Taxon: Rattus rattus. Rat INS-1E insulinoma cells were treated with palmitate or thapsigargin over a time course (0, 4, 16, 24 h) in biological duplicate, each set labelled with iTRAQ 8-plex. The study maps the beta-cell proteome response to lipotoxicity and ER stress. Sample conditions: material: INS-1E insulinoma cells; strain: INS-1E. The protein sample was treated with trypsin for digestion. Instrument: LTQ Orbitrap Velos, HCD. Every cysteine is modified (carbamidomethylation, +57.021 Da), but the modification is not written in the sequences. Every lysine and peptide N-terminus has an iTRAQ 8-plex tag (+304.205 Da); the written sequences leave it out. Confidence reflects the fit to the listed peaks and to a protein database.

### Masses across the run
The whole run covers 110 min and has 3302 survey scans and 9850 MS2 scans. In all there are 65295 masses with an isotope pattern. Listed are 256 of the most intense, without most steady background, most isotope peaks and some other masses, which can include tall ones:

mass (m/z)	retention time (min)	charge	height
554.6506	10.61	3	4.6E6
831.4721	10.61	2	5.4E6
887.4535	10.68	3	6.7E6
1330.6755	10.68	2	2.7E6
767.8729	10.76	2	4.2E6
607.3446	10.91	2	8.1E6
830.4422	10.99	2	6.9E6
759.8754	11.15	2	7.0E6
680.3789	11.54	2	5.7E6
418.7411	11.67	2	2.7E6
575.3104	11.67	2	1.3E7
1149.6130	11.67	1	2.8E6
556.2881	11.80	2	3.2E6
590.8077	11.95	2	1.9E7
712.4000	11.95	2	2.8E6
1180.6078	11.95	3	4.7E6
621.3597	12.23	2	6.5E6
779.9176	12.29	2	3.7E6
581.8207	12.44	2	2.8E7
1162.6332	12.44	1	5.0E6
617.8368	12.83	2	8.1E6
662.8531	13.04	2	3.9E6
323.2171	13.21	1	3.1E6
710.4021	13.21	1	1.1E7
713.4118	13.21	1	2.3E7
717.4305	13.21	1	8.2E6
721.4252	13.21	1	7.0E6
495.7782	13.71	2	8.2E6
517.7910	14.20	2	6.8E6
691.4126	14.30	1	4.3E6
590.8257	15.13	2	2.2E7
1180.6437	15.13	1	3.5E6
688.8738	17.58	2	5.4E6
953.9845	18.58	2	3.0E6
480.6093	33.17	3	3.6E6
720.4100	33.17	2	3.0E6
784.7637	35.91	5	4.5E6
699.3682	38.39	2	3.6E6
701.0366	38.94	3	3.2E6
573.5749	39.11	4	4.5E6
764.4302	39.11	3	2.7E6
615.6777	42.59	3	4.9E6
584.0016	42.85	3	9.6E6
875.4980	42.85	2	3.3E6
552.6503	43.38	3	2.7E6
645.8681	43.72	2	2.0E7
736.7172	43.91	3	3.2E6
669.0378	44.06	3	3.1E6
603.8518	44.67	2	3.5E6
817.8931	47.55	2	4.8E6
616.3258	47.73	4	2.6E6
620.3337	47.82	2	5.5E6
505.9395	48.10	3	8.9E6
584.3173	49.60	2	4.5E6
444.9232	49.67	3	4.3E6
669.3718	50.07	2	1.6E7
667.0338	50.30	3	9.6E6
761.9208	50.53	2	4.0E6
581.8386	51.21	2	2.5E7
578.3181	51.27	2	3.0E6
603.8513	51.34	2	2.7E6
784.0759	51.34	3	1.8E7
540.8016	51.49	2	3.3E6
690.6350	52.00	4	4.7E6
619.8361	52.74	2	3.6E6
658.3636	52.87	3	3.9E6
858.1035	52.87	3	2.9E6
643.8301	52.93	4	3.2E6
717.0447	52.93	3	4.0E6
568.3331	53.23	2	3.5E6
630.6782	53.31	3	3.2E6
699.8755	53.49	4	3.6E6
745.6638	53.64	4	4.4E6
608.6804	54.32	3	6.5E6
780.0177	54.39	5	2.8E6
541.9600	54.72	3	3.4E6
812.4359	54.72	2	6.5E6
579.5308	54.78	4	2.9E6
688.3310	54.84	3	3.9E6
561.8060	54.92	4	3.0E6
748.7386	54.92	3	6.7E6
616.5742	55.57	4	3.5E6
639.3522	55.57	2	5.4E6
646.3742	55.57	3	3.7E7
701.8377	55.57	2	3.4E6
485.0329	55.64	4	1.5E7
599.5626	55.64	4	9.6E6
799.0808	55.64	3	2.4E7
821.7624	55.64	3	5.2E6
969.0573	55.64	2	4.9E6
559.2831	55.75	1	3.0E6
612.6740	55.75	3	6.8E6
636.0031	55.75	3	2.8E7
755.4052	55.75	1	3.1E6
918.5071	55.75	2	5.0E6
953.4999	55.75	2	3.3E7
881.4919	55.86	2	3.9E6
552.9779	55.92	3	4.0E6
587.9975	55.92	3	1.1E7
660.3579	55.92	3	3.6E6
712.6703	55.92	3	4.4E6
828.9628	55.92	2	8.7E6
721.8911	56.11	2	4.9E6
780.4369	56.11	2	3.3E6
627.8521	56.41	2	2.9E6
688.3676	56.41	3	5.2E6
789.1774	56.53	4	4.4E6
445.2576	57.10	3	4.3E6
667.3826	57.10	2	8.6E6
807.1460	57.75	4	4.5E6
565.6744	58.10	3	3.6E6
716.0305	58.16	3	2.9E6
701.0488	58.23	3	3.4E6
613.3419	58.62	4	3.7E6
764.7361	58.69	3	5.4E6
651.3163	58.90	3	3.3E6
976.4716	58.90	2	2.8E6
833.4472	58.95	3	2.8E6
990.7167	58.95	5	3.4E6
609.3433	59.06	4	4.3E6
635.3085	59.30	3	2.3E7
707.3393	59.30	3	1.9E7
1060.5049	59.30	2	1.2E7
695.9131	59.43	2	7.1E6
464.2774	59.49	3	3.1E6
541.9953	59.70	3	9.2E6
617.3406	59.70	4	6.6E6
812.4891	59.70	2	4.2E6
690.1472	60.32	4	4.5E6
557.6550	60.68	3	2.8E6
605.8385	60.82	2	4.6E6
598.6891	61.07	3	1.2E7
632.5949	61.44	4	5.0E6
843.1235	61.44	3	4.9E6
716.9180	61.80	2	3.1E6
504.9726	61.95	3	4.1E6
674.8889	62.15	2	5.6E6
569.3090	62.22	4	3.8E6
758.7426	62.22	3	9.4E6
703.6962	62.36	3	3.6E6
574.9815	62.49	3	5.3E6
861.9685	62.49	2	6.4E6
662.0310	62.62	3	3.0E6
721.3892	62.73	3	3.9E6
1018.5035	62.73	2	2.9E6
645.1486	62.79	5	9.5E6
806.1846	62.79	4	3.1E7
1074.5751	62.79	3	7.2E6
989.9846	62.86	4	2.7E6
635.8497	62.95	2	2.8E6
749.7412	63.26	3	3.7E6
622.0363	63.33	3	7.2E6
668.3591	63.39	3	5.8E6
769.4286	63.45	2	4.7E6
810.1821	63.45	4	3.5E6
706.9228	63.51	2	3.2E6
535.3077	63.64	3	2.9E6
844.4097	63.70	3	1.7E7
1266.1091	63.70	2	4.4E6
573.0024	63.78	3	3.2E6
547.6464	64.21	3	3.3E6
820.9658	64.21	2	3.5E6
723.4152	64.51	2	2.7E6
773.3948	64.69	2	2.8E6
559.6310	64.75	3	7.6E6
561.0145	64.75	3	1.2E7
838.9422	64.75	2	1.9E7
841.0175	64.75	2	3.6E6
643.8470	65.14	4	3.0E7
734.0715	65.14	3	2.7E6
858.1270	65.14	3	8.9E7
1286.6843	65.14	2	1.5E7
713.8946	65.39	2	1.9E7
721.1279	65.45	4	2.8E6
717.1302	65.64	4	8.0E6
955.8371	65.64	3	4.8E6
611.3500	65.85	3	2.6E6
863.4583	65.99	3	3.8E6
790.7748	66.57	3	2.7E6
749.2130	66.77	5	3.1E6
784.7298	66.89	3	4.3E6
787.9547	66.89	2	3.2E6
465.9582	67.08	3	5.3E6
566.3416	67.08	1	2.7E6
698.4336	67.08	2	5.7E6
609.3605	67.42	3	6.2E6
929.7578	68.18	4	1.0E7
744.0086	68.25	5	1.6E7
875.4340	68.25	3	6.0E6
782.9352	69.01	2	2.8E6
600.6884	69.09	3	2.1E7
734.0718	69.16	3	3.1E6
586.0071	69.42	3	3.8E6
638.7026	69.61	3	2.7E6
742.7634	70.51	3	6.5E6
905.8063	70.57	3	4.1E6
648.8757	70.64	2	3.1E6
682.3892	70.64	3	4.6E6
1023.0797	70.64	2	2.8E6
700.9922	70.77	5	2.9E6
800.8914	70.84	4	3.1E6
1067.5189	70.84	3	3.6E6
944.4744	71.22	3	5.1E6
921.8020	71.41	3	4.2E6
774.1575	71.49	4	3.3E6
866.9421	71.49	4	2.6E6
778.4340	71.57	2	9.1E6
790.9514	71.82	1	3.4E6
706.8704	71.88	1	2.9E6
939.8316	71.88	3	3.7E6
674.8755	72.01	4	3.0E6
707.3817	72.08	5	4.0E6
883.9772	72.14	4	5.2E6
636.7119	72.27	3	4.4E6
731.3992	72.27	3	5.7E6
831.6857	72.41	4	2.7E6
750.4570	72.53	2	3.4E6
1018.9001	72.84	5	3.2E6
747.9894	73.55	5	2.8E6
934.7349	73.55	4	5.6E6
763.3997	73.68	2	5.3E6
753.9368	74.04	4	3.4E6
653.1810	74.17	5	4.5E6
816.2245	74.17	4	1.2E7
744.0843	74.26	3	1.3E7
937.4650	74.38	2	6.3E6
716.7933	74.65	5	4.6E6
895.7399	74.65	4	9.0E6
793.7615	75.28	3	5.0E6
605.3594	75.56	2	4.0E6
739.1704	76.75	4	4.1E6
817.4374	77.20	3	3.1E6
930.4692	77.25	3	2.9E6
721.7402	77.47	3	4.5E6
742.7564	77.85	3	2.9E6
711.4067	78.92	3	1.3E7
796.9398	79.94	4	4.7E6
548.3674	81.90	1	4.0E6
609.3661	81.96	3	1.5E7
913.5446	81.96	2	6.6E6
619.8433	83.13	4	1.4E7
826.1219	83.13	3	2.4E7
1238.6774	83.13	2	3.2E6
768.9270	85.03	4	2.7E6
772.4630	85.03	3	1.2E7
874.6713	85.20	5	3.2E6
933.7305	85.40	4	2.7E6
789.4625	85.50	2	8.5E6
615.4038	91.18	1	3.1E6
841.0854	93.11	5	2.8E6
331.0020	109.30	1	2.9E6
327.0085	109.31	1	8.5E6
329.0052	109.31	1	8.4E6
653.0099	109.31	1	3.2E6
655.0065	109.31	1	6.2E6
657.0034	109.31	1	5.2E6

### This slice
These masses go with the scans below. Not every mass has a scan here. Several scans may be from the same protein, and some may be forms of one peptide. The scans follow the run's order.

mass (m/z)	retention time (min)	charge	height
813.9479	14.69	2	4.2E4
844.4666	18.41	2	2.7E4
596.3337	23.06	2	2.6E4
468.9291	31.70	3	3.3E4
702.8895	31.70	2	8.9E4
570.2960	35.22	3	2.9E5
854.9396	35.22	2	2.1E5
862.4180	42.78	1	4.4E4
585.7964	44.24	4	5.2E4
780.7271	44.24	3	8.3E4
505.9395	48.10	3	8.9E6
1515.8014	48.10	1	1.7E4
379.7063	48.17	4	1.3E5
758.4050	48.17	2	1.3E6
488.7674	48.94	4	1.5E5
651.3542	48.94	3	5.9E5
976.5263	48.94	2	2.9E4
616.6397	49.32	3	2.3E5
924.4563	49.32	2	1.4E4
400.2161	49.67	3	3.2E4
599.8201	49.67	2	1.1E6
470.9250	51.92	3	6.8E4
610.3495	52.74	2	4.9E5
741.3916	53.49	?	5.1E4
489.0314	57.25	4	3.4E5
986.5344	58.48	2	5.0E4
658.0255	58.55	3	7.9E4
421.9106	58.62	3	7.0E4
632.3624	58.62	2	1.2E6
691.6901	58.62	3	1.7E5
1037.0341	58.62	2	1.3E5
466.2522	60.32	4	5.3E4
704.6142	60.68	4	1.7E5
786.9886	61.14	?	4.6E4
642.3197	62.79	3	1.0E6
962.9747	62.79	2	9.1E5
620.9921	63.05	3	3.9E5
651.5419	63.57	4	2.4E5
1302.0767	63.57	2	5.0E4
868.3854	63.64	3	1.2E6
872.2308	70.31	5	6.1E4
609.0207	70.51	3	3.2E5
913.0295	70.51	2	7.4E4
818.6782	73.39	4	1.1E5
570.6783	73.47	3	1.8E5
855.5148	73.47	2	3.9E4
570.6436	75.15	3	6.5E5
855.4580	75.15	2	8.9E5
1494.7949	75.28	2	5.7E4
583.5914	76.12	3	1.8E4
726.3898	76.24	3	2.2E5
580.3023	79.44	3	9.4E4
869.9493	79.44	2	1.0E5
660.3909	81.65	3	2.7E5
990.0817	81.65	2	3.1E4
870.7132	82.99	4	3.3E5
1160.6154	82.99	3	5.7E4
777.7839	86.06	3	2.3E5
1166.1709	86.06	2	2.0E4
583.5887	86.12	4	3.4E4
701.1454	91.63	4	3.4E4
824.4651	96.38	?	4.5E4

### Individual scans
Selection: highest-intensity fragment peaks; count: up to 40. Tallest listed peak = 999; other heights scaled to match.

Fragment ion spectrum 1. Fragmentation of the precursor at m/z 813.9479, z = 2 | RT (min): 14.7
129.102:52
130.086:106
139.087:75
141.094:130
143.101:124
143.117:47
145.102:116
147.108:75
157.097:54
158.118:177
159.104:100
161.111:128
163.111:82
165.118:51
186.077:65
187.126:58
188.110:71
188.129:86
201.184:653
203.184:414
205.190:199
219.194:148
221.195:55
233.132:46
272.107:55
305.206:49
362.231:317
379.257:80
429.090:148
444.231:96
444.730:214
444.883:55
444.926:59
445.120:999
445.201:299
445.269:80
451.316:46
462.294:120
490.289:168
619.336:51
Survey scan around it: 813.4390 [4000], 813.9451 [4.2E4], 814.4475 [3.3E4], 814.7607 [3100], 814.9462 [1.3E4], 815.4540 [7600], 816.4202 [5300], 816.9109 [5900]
Assignments: -
Plausible peptides: not identified

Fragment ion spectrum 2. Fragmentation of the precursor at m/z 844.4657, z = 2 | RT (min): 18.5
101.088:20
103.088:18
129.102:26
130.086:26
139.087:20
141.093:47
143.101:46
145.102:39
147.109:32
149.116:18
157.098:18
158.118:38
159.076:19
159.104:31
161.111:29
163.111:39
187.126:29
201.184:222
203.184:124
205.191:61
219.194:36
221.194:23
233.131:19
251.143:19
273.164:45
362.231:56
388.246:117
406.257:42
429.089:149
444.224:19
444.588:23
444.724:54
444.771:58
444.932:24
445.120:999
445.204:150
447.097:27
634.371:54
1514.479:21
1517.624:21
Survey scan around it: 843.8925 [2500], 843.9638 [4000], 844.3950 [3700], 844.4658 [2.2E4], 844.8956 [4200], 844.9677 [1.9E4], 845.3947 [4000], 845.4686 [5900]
Assignments: -
Plausible peptides: none found

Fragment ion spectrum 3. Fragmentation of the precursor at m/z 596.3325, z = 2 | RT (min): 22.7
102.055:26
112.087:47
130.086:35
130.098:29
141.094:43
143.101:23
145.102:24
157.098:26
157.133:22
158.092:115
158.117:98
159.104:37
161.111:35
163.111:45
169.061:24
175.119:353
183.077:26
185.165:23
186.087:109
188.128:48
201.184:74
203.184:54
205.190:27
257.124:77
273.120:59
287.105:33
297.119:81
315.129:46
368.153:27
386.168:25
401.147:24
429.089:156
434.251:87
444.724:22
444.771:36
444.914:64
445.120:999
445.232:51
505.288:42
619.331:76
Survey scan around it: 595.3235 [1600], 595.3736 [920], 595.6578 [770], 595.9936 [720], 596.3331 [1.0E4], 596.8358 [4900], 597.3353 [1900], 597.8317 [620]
Assignments: y1 at 175.119, b1 at 434.251, b2 at 505.288, b3 at 619.331, y1-NH3 at 158.092, y2-NH3 at 273.120, int ANA at 257.124, imm. E at 102.055, imm. R-NH3 at 112.087
Plausible peptides:
1. EANAIVDR	0.99

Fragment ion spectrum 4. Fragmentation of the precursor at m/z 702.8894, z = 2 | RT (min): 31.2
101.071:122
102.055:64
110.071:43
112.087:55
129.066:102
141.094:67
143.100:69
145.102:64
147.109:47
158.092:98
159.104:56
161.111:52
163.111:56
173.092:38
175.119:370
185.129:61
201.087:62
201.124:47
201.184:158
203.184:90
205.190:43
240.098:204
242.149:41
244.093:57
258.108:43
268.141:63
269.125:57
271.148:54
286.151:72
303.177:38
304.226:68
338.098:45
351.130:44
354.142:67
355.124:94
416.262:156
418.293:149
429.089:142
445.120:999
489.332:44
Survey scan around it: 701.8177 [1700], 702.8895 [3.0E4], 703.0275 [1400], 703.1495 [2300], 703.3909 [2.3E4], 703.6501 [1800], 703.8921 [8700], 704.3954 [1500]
Assignments: y1 at 175.119, y2 at 303.177, y3 at 416.262, b1 at 418.293, b2 at 489.332, y1-NH3 at 158.092, y2-NH3 at 286.151, imm. Q at 101.071, imm. E at 102.055, imm. R-NH3 at 112.087
Plausible peptides:
1. LAEQQDLQR	0.99

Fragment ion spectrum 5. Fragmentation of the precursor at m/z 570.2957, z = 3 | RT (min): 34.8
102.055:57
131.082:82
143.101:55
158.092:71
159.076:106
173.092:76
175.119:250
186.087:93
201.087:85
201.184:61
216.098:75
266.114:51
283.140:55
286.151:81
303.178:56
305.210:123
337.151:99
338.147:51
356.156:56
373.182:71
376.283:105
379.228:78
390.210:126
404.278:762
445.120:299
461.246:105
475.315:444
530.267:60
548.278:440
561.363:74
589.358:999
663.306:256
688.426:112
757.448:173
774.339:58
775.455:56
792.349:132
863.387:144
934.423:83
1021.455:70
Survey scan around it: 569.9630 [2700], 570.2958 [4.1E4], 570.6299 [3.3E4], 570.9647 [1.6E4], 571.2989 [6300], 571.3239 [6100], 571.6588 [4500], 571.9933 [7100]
Assignments: y1 at 175.119, y2 at 303.178, y3 at 390.210, y4 at 461.246, y5 at 548.278, y6 at 663.306, y7 at 792.349, y8 at 863.387, y9 at 934.423, y10 at 1021.455, b1 at 404.278, b2 at 475.315, b3 at 589.358, b4 at 688.426, b5 at 775.455, y1-NH3 at 158.092, y2-NH3 at 286.151, y3-NH3 at 373.182, y5-H2O at 530.267, y7-H2O at 774.339, b5-H2O at 757.448, a1 at 376.283, a3 at 561.363, int SA-CO at 131.082, int SA at 159.076, int AE-CO at 173.092, int AN at 186.087, int AE at 201.087, int SQ at 216.098, imm. E at 102.055, tag ion at 305.210
Plausible peptides:
1. VANVSAAEDSASQR	0.99

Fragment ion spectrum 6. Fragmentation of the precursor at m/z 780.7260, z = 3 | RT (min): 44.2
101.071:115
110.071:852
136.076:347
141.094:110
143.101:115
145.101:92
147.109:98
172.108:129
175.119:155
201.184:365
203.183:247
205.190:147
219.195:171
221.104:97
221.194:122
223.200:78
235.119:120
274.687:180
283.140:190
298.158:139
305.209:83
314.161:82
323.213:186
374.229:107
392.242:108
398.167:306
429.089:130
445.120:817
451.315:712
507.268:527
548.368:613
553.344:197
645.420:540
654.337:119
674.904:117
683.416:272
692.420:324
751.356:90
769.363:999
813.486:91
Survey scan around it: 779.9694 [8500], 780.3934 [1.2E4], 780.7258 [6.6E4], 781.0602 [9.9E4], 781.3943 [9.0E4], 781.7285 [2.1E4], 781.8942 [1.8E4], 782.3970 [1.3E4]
Assignments: y1 at 451.315, y2 at 548.368, y2(2+) at 274.687, y3 at 645.420, y3(2+) at 323.213, b1 at 392.242, b2 at 507.268, b3 at 654.337, b4 at 769.363, b4-H2O at 751.356, int HP at 235.119, int PGQ at 283.140, int DPGQ at 398.167, imm. Q at 101.071, imm. H at 110.071, imm. Y at 136.076, tag ion at 305.209
Plausible peptides:
1. SDFDPGQDTYQHPPK	0.99

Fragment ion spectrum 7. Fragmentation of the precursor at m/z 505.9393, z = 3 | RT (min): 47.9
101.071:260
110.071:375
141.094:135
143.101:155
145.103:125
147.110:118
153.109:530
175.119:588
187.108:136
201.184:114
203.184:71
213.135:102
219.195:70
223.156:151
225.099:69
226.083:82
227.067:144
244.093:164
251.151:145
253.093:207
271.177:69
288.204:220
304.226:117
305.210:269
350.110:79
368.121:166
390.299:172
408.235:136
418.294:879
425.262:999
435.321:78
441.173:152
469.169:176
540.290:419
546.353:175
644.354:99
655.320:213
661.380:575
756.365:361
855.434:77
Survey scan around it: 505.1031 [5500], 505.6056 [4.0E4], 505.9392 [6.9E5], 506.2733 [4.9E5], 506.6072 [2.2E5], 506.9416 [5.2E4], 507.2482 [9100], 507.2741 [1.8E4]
Assignments: y1 at 175.119, y2 at 288.204, y3 at 425.262, y3(2+) at 213.135, y4 at 540.290, y5 at 655.320, y6 at 756.365, y7 at 855.434, b1 at 418.294, b2 at 546.353, b3 at 661.380, y2-NH3 at 271.177, y3-NH3 at 408.235, b3-NH3 at 644.354, a1 at 390.299, int HI-CO at 223.156, int DH-CO at 225.099, int QD at 244.093, int HI at 251.151, int DH at 253.093, int DDH at 368.121, int TDDH at 469.169, imm. Q at 101.071, imm. H at 110.071, tag ion at 305.210
Plausible peptides:
1. LQDVTDDHIR	0.99

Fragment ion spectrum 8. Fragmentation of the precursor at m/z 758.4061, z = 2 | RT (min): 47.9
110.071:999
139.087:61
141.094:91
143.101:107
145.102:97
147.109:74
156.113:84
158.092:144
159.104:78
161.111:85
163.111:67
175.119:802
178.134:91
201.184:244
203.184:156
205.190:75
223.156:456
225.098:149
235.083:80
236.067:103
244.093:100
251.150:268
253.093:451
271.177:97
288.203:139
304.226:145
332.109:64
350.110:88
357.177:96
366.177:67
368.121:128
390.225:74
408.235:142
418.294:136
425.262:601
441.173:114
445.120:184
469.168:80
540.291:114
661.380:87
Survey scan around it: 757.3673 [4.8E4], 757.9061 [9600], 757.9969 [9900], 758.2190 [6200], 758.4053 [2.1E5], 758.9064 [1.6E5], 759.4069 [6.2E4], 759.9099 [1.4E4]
Same neutral mass as scan 7, in a different charge state and at about the same time. Shared peaks include scan 7's b1, b3, y1, y2, y3 and y4.
Assignments: y1 at 175.119, y2 at 288.203, y3 at 425.262, y4 at 540.291, b1 at 418.294, b3 at 661.380, y1-NH3 at 158.092, y2-NH3 at 271.177, y3-NH3 at 408.235, int HI-CO at 223.156, int DH-CO at 225.098, int QD at 244.093, int HI at 251.150, int DH at 253.093, int TDD at 332.109, int DHI at 366.177, int DDH at 368.121, int TDDH at 469.168, imm. H at 110.071
Plausible peptides:
1. LQDVTDDHIR	0.99

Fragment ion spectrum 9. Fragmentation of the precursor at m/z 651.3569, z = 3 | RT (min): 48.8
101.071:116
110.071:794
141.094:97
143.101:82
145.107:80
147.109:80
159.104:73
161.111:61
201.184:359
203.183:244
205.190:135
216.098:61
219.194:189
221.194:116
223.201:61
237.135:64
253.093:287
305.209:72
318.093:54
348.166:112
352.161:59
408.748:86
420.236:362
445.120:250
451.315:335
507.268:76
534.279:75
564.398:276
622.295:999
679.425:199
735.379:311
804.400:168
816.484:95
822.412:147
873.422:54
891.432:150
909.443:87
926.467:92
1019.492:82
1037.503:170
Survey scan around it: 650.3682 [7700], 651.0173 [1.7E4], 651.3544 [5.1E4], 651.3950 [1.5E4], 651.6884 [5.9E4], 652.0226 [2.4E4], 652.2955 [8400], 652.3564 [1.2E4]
Assignments: y1 at 451.315, y2 at 564.398, y3 at 679.425, y4 at 816.484, y4(2+) at 408.748, b1 at 420.236, b2 at 507.268, b3 at 622.295, b4 at 735.379, b5 at 822.412, b6 at 909.443, b7 at 1037.503, b5-H2O at 804.400, b6-H2O at 891.432, b7-H2O at 1019.492, int SQ at 216.098, int VH at 237.135, int HD at 253.093, int VHD at 352.161, imm. Q at 101.071, imm. H at 110.071, tag ion at 305.209
Plausible peptides:
1. DSDLSSQVHDLK	0.99

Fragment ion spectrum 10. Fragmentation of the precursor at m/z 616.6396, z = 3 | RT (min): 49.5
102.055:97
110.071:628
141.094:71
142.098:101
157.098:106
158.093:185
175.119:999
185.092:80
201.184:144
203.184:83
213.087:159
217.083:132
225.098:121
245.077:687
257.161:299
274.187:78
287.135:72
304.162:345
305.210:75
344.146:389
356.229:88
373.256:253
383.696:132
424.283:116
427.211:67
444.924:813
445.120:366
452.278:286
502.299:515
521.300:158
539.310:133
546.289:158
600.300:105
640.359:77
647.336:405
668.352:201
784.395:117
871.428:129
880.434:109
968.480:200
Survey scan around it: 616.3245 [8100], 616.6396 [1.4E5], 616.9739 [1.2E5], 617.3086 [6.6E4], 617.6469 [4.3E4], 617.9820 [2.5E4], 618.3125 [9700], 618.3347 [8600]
Assignments: y1 at 175.119, y2 at 304.162, y4 at 546.289, y5 at 647.336, y6 at 784.395, y7 at 871.428, y8 at 968.480, b1 at 452.278, b2 at 539.310, b3 at 668.352, b5 at 880.434, y1-NH3 at 158.093, y2-NH3 at 287.135, y6-H2O(2+) at 383.696, y7-H2O(2+) at 427.211, b2-H2O at 521.300, a1 at 424.283, a3 at 640.359, int PS-CO at 157.098, int PS at 185.092, int PD at 213.087, int SE at 217.083, int SH at 225.098, imm. E at 102.055, imm. H at 110.071, tag ion at 305.210
Plausible peptides:
1. FSEPDPSHTLEER	0.99

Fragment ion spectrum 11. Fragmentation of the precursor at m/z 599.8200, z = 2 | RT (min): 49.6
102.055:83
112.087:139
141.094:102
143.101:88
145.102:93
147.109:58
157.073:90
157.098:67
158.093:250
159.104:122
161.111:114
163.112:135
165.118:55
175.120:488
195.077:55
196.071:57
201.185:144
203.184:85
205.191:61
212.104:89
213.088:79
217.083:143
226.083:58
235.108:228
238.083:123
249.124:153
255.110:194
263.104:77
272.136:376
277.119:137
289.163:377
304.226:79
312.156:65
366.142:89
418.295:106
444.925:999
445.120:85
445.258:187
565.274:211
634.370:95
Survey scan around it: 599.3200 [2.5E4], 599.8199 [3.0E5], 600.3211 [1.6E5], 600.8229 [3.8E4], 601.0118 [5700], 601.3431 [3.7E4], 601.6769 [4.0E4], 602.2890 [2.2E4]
Assignments: y1 at 175.120, y2 at 289.163, y4 at 565.274, b1 at 418.295, b3 at 634.370, y1-NH3 at 158.093, y2-NH3 at 272.136, imm. E at 102.055, imm. R-NH3 at 112.087
Plausible peptides:
1. ITDFENR	0.99

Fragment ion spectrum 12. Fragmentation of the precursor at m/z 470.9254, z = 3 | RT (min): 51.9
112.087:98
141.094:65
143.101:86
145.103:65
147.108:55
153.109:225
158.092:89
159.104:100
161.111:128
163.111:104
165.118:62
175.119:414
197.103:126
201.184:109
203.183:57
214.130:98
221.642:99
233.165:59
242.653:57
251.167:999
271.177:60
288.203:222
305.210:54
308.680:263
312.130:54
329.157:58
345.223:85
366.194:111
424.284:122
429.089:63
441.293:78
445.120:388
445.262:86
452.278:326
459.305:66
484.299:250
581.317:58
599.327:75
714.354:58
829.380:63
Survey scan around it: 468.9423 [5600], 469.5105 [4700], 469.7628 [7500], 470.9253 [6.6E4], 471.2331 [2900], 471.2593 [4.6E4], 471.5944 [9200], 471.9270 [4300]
Assignments: y1 at 175.119, y2 at 288.203, y4(2+) at 251.167, y5(2+) at 308.680, y6(2+) at 366.194, b1 at 452.278, y1-NH3 at 158.092, y2-NH3 at 271.177, y4-NH3 at 484.299, y4-NH3(2+) at 242.653, y5-NH3 at 599.327, y6-NH3 at 714.354, y7-NH3 at 829.380, a1 at 424.284, int GR at 214.130, int DGR at 329.157, imm. R-NH3 at 112.087, tag ion at 305.210
Plausible peptides:
1. FLDDDGRIR	0.99

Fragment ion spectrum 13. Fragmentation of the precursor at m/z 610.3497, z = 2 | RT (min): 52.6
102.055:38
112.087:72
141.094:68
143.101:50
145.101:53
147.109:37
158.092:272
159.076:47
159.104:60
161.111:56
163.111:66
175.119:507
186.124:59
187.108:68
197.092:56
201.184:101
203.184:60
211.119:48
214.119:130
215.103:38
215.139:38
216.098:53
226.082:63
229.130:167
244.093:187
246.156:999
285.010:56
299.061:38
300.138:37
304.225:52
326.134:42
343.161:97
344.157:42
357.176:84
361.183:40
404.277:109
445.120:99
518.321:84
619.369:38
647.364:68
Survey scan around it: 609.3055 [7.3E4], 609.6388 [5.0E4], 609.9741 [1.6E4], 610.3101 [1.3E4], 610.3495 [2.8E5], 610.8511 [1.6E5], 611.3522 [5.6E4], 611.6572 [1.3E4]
Assignments: y1 at 175.119, y2 at 246.156, y3 at 361.183, b1 at 404.277, b2 at 518.321, b3 at 647.364, y1-NH3 at 158.092, y2-NH3 at 229.130, y3-NH3 at 344.157, a3 at 619.369, int VD-CO at 187.108, int VD at 215.103, int NE-CO at 216.098, int NE-H2O at 226.082, int NE at 244.093, int NEL at 357.176, imm. E at 102.055, imm. R-NH3 at 112.087
Plausible peptides:
1. VNELVDAR	0.99

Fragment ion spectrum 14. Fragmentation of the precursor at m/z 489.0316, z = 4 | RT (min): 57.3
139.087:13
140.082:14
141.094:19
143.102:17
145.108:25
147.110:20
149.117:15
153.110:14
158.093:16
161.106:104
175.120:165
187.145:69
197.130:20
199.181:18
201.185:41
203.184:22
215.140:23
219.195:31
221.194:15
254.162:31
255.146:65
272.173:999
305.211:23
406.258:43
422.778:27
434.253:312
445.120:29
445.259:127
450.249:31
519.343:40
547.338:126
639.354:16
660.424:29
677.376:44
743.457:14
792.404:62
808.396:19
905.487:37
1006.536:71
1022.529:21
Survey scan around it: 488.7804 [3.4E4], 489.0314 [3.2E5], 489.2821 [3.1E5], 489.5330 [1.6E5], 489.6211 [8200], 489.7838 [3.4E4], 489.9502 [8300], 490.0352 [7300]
Assignments: -
Plausible peptides: not identified

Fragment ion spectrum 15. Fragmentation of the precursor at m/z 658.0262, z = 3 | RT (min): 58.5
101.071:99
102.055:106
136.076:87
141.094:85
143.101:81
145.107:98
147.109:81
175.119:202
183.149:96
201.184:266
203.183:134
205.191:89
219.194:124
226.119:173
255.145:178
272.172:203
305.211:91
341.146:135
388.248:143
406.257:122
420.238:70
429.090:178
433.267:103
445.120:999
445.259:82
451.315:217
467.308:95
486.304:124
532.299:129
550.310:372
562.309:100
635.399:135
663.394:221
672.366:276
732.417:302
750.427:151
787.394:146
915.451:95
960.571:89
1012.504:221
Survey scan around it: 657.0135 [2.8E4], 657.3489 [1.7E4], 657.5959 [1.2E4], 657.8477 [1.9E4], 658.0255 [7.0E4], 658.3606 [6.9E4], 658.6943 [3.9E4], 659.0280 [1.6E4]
Assignments: y1 at 175.119, y2 at 272.172, y4 at 486.304, y6 at 672.366, y7 at 787.394, y8 at 915.451, y9 at 1012.504, b1 at 406.257, b3 at 550.310, b4 at 663.394, b5 at 750.427, b7 at 960.571, y2-NH3 at 255.145, b3-H2O at 532.299, b5-H2O at 732.417, a4 at 635.399, int PQ at 226.119, int PQD at 341.146, imm. Q at 101.071, imm. E at 102.055, tag ion at 305.211
Plausible peptides:
1. TSGISPLPQDGELTPR	0.99

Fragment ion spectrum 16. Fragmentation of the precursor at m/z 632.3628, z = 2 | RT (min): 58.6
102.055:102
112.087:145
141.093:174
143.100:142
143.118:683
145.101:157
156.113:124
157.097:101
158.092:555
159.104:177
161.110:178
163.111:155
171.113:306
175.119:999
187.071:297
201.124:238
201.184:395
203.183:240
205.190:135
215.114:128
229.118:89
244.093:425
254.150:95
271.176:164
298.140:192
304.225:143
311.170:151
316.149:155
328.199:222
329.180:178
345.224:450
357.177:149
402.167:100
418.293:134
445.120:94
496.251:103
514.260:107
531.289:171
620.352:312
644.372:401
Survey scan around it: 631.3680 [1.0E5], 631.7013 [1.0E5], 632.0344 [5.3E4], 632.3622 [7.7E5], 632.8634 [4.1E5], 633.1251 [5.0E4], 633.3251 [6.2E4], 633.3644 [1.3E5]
Assignments: y1 at 175.119, y3 at 345.224, y5 at 531.289, y6 at 644.372, b1 at 418.293, b3 at 620.352, y1-NH3 at 158.092, y2-NH3 at 271.176, y3-NH3 at 328.199, y5-NH3 at 514.260, int GEG at 244.093, int SDI-H2O at 298.140, int SDI at 316.149, int IGEG at 357.177, imm. E at 102.055, imm. R-NH3 at 112.087
Plausible peptides:
1. LSDIGEGIR	0.99

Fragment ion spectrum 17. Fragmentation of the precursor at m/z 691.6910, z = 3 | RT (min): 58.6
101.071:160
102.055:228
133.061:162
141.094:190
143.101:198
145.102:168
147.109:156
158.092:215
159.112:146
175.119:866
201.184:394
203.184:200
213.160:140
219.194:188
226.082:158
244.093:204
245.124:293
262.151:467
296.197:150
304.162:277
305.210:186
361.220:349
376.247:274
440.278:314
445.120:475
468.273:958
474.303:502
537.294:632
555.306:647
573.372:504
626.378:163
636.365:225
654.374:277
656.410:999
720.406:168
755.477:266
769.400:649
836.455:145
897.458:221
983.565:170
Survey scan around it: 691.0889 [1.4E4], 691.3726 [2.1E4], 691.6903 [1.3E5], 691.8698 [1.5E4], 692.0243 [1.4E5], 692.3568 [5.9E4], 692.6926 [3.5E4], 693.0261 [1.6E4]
Assignments: y1 at 175.119, y2 at 262.151, y3 at 361.220, y4 at 474.303, y5 at 573.372, y6 at 720.406, b1 at 468.273, b2 at 555.306, b3 at 654.374, b4 at 769.400, b5 at 897.458, y1-NH3 at 158.092, y2-NH3 at 245.124, y6-CH4SO at 656.410, y7-CH4SO at 755.477, y9-CH4SO at 983.565, b2-H2O at 537.294, b3-H2O at 636.365, a1 at 440.278, a3 at 626.378, int VL at 213.160, int DQ at 244.093, imm. Q at 101.071, imm. E at 102.055, tag ion at 305.210
Plausible peptides:
1. YSVDQENNVM[Oxidation]VLVSR	0.99

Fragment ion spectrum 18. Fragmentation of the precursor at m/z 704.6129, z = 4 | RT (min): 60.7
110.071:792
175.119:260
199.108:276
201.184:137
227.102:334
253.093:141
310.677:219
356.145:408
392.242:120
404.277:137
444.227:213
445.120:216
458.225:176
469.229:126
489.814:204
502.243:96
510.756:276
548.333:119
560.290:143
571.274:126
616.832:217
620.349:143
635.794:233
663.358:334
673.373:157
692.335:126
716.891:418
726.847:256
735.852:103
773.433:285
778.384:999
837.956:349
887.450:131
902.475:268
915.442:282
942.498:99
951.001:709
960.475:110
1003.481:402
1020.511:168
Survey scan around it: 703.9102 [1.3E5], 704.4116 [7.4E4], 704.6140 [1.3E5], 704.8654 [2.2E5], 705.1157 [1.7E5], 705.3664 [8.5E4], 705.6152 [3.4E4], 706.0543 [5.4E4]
Assignments: y1 at 175.119, y5 at 620.349, y5(2+) at 310.677, y9 at 1020.511, y9(2+) at 510.756, y10(2+) at 560.290, y11(2+) at 616.832, y12(2+) at 673.373, y13(2+) at 716.891, y14(2+) at 773.433, y15(2+) at 837.956, y16(2+) at 902.475, y17(2+) at 951.001, b1 at 392.242, b3 at 548.333, b4 at 663.358, b5 at 778.384, b6 at 915.442, b6(2+) at 458.225, b8(2+) at 571.274, b9(2+) at 635.794, b10(2+) at 692.335, b11(2+) at 735.852, y9-NH3 at 1003.481, y9-NH3(2+) at 502.243, y17-NH3(2+) at 942.498, b11-H2O(2+) at 726.847, a6 at 887.450, int PT at 199.108, int PE at 227.102, int DH at 253.093, int PEE at 356.145, int PEEL at 469.229, imm. H at 110.071
Plausible peptides:
1. SGVDDHPEELSLLVPTSDRTTSR	0.99

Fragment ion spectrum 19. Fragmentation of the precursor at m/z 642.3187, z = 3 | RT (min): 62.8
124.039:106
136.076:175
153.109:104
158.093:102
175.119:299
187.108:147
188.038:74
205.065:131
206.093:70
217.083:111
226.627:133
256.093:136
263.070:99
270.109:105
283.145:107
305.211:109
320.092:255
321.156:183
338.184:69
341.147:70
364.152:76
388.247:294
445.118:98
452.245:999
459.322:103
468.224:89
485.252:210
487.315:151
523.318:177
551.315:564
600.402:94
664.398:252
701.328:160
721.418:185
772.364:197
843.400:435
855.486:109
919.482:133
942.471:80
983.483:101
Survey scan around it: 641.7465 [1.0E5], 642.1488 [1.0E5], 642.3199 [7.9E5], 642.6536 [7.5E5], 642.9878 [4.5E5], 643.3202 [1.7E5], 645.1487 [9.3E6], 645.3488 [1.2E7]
Assignments: y1 at 175.119, y2 at 338.184, y3 at 485.252, y5 at 701.328, y6 at 772.364, y7 at 843.400, y8 at 942.471, b1 at 452.245, b2 at 551.315, b3 at 664.398, b4 at 721.418, b6 at 983.483, y1-NH3 at 158.093, y2-NH3 at 321.156, y3-NH3 at 468.224, b2-CH4SO at 487.315, b3-CH4SO at 600.402, b6-CH4SO at 919.482, a2 at 523.318, int GM[Oxidation] at 205.065, int SE at 217.083, int M[Oxidation]D at 263.070, int GM[Oxidation]D at 320.092, int SEF at 364.152, imm. Y at 136.076, tag ion at 305.211
Plausible peptides:
1. M[Oxidation]VIGM[Oxidation]DVAASEFYR	0.99

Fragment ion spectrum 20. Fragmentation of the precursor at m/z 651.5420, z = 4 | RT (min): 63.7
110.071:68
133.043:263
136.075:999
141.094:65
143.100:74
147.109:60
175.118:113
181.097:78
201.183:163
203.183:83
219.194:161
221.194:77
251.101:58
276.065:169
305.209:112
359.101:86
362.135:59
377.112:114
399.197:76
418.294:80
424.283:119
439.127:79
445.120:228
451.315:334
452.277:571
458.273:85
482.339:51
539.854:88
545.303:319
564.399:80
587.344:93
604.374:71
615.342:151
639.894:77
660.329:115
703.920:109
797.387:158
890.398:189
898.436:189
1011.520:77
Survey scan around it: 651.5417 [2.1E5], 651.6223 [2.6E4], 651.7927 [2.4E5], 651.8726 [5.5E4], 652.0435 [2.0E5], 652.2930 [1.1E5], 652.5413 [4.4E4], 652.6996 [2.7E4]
Assignments: y1 at 175.118, y4 at 458.273, y5 at 545.303, y6 at 660.329, y7 at 797.387, y7(2+) at 399.197, y8 at 898.436, y9 at 1011.520, b1 at 452.277, b2 at 615.342, b4 at 890.398, a1 at 424.283, a2 at 587.344, int CD at 276.065, int CDT-H2O at 359.101, int CDT at 377.112, int YCD at 439.127, imm. H at 110.071, imm. C(cam) at 133.043, imm. Y at 136.075, tag ion at 305.209
Plausible peptides:
1. FYCDYCDTYLTHDSPSVR	0.99

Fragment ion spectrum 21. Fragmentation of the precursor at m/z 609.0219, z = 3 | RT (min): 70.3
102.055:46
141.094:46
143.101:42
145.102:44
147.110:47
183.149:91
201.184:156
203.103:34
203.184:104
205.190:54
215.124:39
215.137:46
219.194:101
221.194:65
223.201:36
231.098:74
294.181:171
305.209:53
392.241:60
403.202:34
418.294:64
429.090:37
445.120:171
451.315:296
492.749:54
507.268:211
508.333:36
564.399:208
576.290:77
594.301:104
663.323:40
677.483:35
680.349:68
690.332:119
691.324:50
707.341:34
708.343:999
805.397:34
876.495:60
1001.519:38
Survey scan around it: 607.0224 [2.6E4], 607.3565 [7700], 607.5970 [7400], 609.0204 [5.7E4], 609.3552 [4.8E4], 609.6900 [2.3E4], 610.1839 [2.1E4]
Assignments: y1 at 451.315, y2 at 564.399, y3 at 677.483, b1 at 392.241, b2 at 507.268, b3 at 594.301, b4 at 708.343, b5 at 805.397, b3-H2O at 576.290, b4-H2O at 690.332, b7-H2O at 1001.519, a4 at 680.349, int TE-CO at 203.103, int LT at 215.137, int TE at 231.098, imm. E at 102.055, tag ion at 305.209, b4-H2O 13C at 691.324
Plausible peptides:
1. SDSNPLTEILK	0.99

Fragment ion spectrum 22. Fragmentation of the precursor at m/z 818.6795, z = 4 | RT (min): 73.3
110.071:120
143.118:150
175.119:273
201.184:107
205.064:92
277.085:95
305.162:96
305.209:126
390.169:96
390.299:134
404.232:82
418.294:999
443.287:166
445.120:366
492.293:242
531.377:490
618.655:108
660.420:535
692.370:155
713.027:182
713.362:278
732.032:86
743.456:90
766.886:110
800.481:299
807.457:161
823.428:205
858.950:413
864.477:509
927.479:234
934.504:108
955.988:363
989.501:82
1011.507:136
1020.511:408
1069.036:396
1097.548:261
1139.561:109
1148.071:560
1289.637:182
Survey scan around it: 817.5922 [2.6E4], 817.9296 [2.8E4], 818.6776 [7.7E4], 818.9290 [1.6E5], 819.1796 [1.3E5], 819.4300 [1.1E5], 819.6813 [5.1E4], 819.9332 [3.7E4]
Assignments: y1 at 175.119, y4 at 492.293, y6 at 692.370, y8 at 934.504, y11 at 1289.637, y13(2+) at 766.886, y14(2+) at 823.428, y15(2+) at 858.950, y16(2+) at 927.479, y16(3+) at 618.655, y17(2+) at 955.988, y18(2+) at 1020.511, y19(2+) at 1069.036, y19(3+) at 713.027, y20(2+) at 1097.548, y20(3+) at 732.032, y21(2+) at 1148.071, b1 at 418.294, b2 at 531.377, b3 at 660.420, b4 at 807.457, b5 at 864.477, y2-NH3 at 305.162, y3-NH3 at 404.232, y18-H2O(2+) at 1011.507, y21-NH3(2+) at 1139.561, b4-CH4SO at 743.456, b5-CH4SO at 800.481, a1 at 390.299, int M[Oxidation]G at 205.064, int EM[Oxidation] at 277.085, int LEM[Oxidation] at 390.169, imm. H at 110.071, tag ion at 305.209, y19(3+) 13C at 713.362
Plausible peptides:
1. ILEM[Oxidation]GITGPEGHALSRPEELEAEAVFR	0.99

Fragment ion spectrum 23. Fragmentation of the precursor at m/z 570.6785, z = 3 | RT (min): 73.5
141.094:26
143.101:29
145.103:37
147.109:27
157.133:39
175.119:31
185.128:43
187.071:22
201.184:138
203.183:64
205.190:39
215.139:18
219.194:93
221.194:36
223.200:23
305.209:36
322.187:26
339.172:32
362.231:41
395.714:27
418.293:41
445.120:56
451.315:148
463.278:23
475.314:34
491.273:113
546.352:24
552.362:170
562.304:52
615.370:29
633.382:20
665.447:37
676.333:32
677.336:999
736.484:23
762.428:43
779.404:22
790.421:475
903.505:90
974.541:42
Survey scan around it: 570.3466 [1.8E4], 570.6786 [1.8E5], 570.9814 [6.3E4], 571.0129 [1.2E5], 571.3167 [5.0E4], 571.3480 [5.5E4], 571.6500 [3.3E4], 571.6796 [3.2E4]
Assignments: y1 at 451.315, y2 at 552.362, y3 at 665.447, y4 at 736.484, b1 at 362.231, b2 at 491.273, b3 at 562.304, b4 at 677.336, b5 at 790.421, b6 at 903.505, b7 at 974.541, a2 at 463.278, a5 at 762.428, int LA-CO at 157.133, int LA at 185.128, int AD at 187.071, int LT at 215.139, tag ion at 305.209
Plausible peptides:
1. GEADILAALTK	0.99

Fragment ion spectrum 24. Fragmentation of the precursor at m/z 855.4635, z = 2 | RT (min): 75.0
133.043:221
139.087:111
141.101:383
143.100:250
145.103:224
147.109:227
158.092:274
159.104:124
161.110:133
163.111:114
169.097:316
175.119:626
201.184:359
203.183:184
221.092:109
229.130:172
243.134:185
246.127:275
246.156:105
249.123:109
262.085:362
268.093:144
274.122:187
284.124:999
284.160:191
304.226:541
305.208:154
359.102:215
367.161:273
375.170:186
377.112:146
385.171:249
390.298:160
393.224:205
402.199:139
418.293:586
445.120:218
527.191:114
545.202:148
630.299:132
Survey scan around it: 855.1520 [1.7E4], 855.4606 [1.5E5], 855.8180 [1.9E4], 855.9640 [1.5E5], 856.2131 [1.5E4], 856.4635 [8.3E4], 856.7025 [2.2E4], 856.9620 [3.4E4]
Assignments: y1 at 175.119, y2 at 246.156, y3 at 393.224, b1 at 418.293, y1-NH3 at 158.092, y2-NH3 at 229.130, a1 at 390.298, int PAD at 284.124, int DTC-H2O at 359.102, int TCL at 375.170, int DTC at 377.112, int PADT at 385.171, int PADTC at 545.202, imm. C(cam) at 133.043, tag ion at 305.208
Plausible peptides:
1. LPADTCLLEFAR	0.90

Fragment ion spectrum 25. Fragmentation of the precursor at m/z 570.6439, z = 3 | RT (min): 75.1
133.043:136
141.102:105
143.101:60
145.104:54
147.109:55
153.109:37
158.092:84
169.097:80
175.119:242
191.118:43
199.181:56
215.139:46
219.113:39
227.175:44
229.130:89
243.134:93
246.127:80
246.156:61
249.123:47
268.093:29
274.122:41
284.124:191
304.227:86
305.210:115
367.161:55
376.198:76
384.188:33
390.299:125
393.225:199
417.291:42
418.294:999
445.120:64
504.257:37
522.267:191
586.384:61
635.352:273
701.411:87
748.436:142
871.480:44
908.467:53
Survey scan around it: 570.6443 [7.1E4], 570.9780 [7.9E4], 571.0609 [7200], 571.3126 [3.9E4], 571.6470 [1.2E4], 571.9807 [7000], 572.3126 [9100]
The same neutral mass as scan 24, in a different charge state and at about the same time. Shared peaks include that scan's b1, y1, y2 and y3.
Assignments: y1 at 175.119, y2 at 246.156, y3 at 393.225, y4 at 522.267, y5 at 635.352, y6 at 748.436, y7 at 908.467, b1 at 418.294, b3 at 586.384, b4 at 701.411, y1-NH3 at 158.092, y2-NH3 at 229.130, y3-NH3 at 376.198, y4-H2O at 504.257, a1 at 390.299, int PA-CO at 141.102, int PA at 169.097, int FA-CO at 191.118, int LL-CO at 199.181, int LE-CO at 215.139, int FA at 219.113, int LL at 227.175, int LE at 243.134, int CL-CO at 246.127, int CL at 274.122, int PAD at 284.124, imm. C(cam) at 133.043, tag ion at 305.210
Plausible peptides:
1. LPADTCLLEFAR	0.99

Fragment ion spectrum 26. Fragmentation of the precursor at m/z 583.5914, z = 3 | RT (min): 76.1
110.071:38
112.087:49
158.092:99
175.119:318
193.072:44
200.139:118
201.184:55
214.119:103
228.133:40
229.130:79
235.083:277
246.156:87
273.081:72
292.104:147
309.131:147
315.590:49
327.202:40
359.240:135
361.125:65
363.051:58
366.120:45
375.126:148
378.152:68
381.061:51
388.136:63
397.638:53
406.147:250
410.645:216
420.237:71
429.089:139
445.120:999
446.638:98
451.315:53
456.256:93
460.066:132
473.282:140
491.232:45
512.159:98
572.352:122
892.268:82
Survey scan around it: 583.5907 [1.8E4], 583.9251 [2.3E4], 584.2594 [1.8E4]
Assignments: -
Plausible peptides: no peptide assigned

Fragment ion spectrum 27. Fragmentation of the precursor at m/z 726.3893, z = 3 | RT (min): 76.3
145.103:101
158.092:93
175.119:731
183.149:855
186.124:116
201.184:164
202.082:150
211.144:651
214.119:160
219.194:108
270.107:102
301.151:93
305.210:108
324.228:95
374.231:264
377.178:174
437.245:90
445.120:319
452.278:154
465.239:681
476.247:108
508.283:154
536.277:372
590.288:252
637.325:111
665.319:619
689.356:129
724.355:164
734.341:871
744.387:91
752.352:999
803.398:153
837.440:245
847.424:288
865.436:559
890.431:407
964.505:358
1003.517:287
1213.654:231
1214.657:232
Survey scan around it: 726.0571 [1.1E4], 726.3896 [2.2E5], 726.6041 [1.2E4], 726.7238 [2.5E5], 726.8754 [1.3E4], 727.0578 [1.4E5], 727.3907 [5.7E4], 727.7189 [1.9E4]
Assignments: y1 at 175.119, y3 at 377.178, y4 at 476.247, y5 at 590.288, y6 at 689.356, y7 at 803.398, y8 at 890.431, y9 at 1003.517, y11 at 1213.654, b1 at 465.239, b2 at 536.277, b3 at 665.319, b4 at 752.352, b5 at 865.436, b6 at 964.505, y1-NH3 at 158.092, b4-H2O at 734.341, b5-H2O at 847.424, a1 at 437.245, a2 at 508.283, a3 at 637.325, a4 at 724.355, a5 at 837.440, int PL-CO at 183.149, int NV-CO at 186.124, int SN at 202.082, int PL at 211.144, int NV at 214.119, int SNV at 301.151, int PLL at 324.228, tag ion at 305.210, y11 13C at 1214.657
Plausible peptides:
1. CAESLVPLLSNVNVSDR	0.99

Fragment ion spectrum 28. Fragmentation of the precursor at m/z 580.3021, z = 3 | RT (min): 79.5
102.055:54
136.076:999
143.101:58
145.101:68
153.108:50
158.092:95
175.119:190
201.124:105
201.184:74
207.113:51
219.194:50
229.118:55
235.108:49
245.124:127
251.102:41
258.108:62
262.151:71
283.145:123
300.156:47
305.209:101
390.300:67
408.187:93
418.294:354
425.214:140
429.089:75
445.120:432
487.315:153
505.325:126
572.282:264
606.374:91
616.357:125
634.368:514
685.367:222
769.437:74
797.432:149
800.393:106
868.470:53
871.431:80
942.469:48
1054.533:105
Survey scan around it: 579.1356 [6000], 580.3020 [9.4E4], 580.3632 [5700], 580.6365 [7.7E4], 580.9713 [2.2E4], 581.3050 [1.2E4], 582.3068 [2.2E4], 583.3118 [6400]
Assignments: y1 at 175.119, y2 at 262.151, y3 at 425.214, y4 at 572.282, y5 at 685.367, y6 at 800.393, y7 at 871.431, y8 at 942.469, b1 at 418.294, b2 at 505.325, b3 at 634.368, b4 at 797.432, b5 at 868.470, b7 at 1054.533, y1-NH3 at 158.092, y2-NH3 at 245.124, y3-NH3 at 408.187, b2-H2O at 487.315, b3-H2O at 616.357, a1 at 390.300, a3 at 606.374, a4 at 769.437, int DI-CO at 201.124, int YA-CO at 207.113, int DI at 229.118, int YA at 235.108, int YS at 251.102, int AAD at 258.108, int ADI at 300.156, imm. E at 102.055, imm. Y at 136.076, tag ion at 305.209
Plausible peptides:
1. ISEYAADIFYSR	0.99

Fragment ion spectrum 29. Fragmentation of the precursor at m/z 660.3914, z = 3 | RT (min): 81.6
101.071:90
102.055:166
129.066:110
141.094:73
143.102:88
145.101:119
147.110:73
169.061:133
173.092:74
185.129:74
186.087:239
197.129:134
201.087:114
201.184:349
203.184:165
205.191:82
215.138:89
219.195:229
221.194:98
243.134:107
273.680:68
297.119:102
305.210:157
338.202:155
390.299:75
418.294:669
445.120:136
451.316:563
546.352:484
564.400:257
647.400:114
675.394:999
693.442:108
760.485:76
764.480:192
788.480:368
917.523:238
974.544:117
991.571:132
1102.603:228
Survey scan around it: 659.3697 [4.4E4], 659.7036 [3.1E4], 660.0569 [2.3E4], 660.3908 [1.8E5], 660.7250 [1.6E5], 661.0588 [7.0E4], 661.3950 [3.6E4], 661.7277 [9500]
Assignments: y1 at 451.316, y2 at 564.400, y3 at 693.442, y4 at 764.480, b1 at 418.294, b2 at 546.352, b3 at 675.394, b4 at 788.480, b5 at 917.523, b6 at 974.544, b7 at 1102.603, a1 at 390.299, a3 at 647.400, a4 at 760.485, int AE-CO at 173.092, int IA at 185.129, int GQ at 186.087, int AE at 201.087, int EL-CO at 215.138, int EL at 243.134, imm. Q at 101.071, imm. E at 102.055, tag ion at 305.210
Plausible peptides:
1. LQELEGQIAELK	0.99

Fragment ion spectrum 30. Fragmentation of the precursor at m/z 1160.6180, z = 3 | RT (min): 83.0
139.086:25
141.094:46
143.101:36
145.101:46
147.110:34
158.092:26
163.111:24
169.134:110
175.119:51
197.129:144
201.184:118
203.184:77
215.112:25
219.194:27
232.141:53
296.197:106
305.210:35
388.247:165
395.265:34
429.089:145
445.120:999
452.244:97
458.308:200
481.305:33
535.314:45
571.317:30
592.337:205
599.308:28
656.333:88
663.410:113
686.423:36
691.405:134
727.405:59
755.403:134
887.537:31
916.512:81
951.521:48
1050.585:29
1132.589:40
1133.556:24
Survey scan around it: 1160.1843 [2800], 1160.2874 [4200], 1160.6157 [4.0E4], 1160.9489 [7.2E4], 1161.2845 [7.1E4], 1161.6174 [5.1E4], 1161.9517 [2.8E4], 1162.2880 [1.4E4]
Assignments: y1 at 175.119, y2 at 232.141, y4 at 458.308, y6 at 686.423, y8 at 916.512, y10 at 1132.589, b1 at 452.244, b2 at 599.308, b3 at 656.333, b4 at 755.403, b6 at 951.521, b7 at 1050.585, y1-NH3 at 158.092, y2-NH3 at 215.112, b2-CH4SO at 535.314, b3-CH4SO at 592.337, b4-CH4SO at 691.405, b6-CH4SO at 887.537, a2 at 571.317, a4 at 727.405, int VPV at 296.197, int VPVV at 395.265, tag ion at 305.210
Plausible peptides:
1. M[Oxidation]FGVPVVVAM[Oxidation]NAFKTDTDTELDLIGR	0.90

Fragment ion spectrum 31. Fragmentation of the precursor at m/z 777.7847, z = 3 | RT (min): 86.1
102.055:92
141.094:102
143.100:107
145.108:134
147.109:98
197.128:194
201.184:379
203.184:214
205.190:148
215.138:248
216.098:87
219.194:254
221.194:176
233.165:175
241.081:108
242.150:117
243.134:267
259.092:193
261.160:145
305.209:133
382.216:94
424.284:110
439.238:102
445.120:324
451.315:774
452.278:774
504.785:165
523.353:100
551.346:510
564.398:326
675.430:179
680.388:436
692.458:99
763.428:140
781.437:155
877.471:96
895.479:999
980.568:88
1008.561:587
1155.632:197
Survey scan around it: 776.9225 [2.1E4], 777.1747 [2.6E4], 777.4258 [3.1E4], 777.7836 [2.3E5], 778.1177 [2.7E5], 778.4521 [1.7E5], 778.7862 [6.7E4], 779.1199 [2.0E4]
Assignments: y1 at 451.315, y2 at 564.398, y3 at 692.458, b1 at 452.278, b2 at 551.346, b3 at 680.388, b4 at 781.437, b5 at 895.479, b6 at 1008.561, b7 at 1155.632, y3-NH3 at 675.430, b4-H2O at 763.428, b5-H2O at 877.471, a1 at 424.284, a2 at 523.353, a6 at 980.568, int LE-CO at 215.138, int TN at 216.098, int LF-CO at 233.165, int EE-H2O at 241.081, int IQ at 242.150, int LE at 243.134, int EE at 259.092, int LF at 261.160, imm. E at 102.055, tag ion at 305.209
Plausible peptides:
1. FVETNLFLEEIQIK	0.99

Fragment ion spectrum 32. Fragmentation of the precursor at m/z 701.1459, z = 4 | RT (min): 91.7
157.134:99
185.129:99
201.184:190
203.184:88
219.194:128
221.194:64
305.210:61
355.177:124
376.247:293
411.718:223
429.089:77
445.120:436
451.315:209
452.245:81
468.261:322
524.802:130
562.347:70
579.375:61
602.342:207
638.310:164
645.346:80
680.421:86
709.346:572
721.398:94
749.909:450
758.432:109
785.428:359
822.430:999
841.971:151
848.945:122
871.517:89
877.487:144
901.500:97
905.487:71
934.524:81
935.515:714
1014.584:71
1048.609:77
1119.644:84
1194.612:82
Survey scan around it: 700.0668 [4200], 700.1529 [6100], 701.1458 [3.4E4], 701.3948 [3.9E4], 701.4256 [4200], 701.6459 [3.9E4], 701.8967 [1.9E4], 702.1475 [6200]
Assignments: -
Plausible peptides: unknown

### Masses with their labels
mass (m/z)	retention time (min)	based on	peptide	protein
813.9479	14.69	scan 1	no label	-
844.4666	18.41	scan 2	no label	-
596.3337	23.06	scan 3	EANAIVDR	Syne2
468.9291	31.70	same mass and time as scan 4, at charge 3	LAEQQDLQR	Syne2
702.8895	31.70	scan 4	LAEQQDLQR	Syne2
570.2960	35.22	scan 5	VANVSAAEDSASQR	Ddx56
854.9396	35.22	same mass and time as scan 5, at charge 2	VANVSAAEDSASQR	Ddx56
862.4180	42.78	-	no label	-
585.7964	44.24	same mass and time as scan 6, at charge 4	SDFDPGQDTYQHPPK	Aco2
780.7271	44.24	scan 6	SDFDPGQDTYQHPPK	Aco2
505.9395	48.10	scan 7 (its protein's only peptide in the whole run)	LQDVTDDHIR	Blvrb (rests on one peptide)
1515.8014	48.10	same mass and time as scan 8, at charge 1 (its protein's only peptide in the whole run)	LQDVTDDHIR	Blvrb (rests on one peptide)
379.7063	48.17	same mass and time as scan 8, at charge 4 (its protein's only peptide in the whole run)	LQDVTDDHIR	Blvrb (rests on one peptide)
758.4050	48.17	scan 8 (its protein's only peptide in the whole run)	LQDVTDDHIR	Blvrb (rests on one peptide)
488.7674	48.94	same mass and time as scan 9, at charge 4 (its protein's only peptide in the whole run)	DSDLSSQVHDLK	Similar to thyroid hormone receptor interactor 11 (A6JEJ2) (rests on one peptide)
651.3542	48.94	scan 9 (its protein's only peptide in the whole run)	DSDLSSQVHDLK	Similar to thyroid hormone receptor interactor 11 (A6JEJ2) (rests on one peptide)
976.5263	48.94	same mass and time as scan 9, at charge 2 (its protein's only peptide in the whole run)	DSDLSSQVHDLK	Similar to thyroid hormone receptor interactor 11 (A6JEJ2) (rests on one peptide)
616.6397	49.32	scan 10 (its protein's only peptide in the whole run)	FSEPDPSHTLEER	Smoc1 (rests on one peptide)
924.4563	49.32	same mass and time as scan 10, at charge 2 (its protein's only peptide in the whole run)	FSEPDPSHTLEER	Smoc1 (rests on one peptide)
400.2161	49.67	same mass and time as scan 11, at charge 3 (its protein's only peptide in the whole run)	ITDFENR	Usp7 (rests on one peptide)
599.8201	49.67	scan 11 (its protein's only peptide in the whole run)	ITDFENR	Usp7 (rests on one peptide)
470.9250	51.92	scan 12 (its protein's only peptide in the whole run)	FLDDDGRIR	Cyp2s1 (rests on one peptide)
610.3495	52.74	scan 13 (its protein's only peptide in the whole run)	VNELVDAR	Uhrf2 (rests on one peptide)
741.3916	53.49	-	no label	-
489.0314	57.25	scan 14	no label	-
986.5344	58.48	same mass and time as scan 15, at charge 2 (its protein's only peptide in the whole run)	TSGISPLPQDGELTPR	Rnf130 (rests on one peptide)
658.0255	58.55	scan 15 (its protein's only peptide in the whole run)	TSGISPLPQDGELTPR	Rnf130 (rests on one peptide)
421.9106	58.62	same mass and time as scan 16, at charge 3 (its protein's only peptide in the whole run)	LSDIGEGIR	Dbt (rests on one peptide)
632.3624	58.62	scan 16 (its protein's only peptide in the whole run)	LSDIGEGIR	Dbt (rests on one peptide)
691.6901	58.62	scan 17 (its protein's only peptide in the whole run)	YSVDQENNVM[Oxidation]VLVSR	Stard7 (rests on one peptide)
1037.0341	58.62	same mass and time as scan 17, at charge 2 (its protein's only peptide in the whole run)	YSVDQENNVM[Oxidation]VLVSR	Stard7 (rests on one peptide)
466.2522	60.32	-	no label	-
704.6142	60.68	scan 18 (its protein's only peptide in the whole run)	SGVDDHPEELSLLVPTSDRTTSR	Dbndd2 (rests on one peptide)
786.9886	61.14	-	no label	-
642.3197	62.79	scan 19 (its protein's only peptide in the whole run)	M[Oxidation]VIGM[Oxidation]DVAASEFYR	Eno2 (rests on one peptide)
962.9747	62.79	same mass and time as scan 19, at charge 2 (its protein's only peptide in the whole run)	M[Oxidation]VIGM[Oxidation]DVAASEFYR	Eno2 (rests on one peptide)
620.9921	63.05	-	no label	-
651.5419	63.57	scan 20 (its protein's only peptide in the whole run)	FYCDYCDTYLTHDSPSVR	Snrpc (rests on one peptide)
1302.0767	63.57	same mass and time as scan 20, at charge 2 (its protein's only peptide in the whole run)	FYCDYCDTYLTHDSPSVR	Snrpc (rests on one peptide)
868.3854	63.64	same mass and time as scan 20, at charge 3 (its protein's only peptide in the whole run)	FYCDYCDTYLTHDSPSVR	Snrpc (rests on one peptide)
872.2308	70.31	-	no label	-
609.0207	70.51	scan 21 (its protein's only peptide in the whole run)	SDSNPLTEILK	Rbm17 (rests on one peptide)
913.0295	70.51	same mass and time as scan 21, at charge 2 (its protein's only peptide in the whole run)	SDSNPLTEILK	Rbm17 (rests on one peptide)
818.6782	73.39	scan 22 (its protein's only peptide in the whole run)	ILEM[Oxidation]GITGPEGHALSRPEELEAEAVFR	Crmp1 (rests on one peptide)
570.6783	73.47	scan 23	GEADILAALTK	Trim26
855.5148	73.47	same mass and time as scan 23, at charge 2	GEADILAALTK	Trim26
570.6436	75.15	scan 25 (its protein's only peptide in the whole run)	LPADTCLLEFAR	Lpcat1 (rests on one peptide)
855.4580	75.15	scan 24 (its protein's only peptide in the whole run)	LPADTCLLEFAR	Lpcat1 (rests on one peptide)
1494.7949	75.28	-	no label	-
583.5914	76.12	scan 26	no label	-
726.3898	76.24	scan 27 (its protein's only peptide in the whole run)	CAESLVPLLSNVNVSDR	Ankrd28 (rests on one peptide)
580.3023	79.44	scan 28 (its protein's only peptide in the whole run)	ISEYAADIFYSR	Usp48 (rests on one peptide)
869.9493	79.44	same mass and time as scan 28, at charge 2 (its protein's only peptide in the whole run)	ISEYAADIFYSR	Usp48 (rests on one peptide)
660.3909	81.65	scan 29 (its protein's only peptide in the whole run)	LQELEGQIAELK	Kif4a (rests on one peptide)
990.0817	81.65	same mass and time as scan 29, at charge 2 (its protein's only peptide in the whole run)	LQELEGQIAELK	Kif4a (rests on one peptide)
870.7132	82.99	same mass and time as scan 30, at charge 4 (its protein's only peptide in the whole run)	M[Oxidation]FGVPVVVAM[Oxidation]NAFKTDTDTELDLIGR	Mthfd1 (rests on one peptide)
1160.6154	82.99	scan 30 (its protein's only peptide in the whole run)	M[Oxidation]FGVPVVVAM[Oxidation]NAFKTDTDTELDLIGR	Mthfd1 (rests on one peptide)
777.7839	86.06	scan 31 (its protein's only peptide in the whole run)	FVETNLFLEEIQIK	Scyl1 (rests on one peptide)
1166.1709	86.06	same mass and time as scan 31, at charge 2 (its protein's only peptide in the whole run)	FVETNLFLEEIQIK	Scyl1 (rests on one peptide)
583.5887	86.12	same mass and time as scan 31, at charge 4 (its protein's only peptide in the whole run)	FVETNLFLEEIQIK	Scyl1 (rests on one peptide)
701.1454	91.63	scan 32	no label	-
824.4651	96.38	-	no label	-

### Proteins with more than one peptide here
- Scans 3 and 4: 2 peptides of Nesprin-2 (Syne2, A0A8I5ZNW6, Rattus norvegicus). These scans cover residues 1624-1631 and 6061-6069 of its 6900 residues.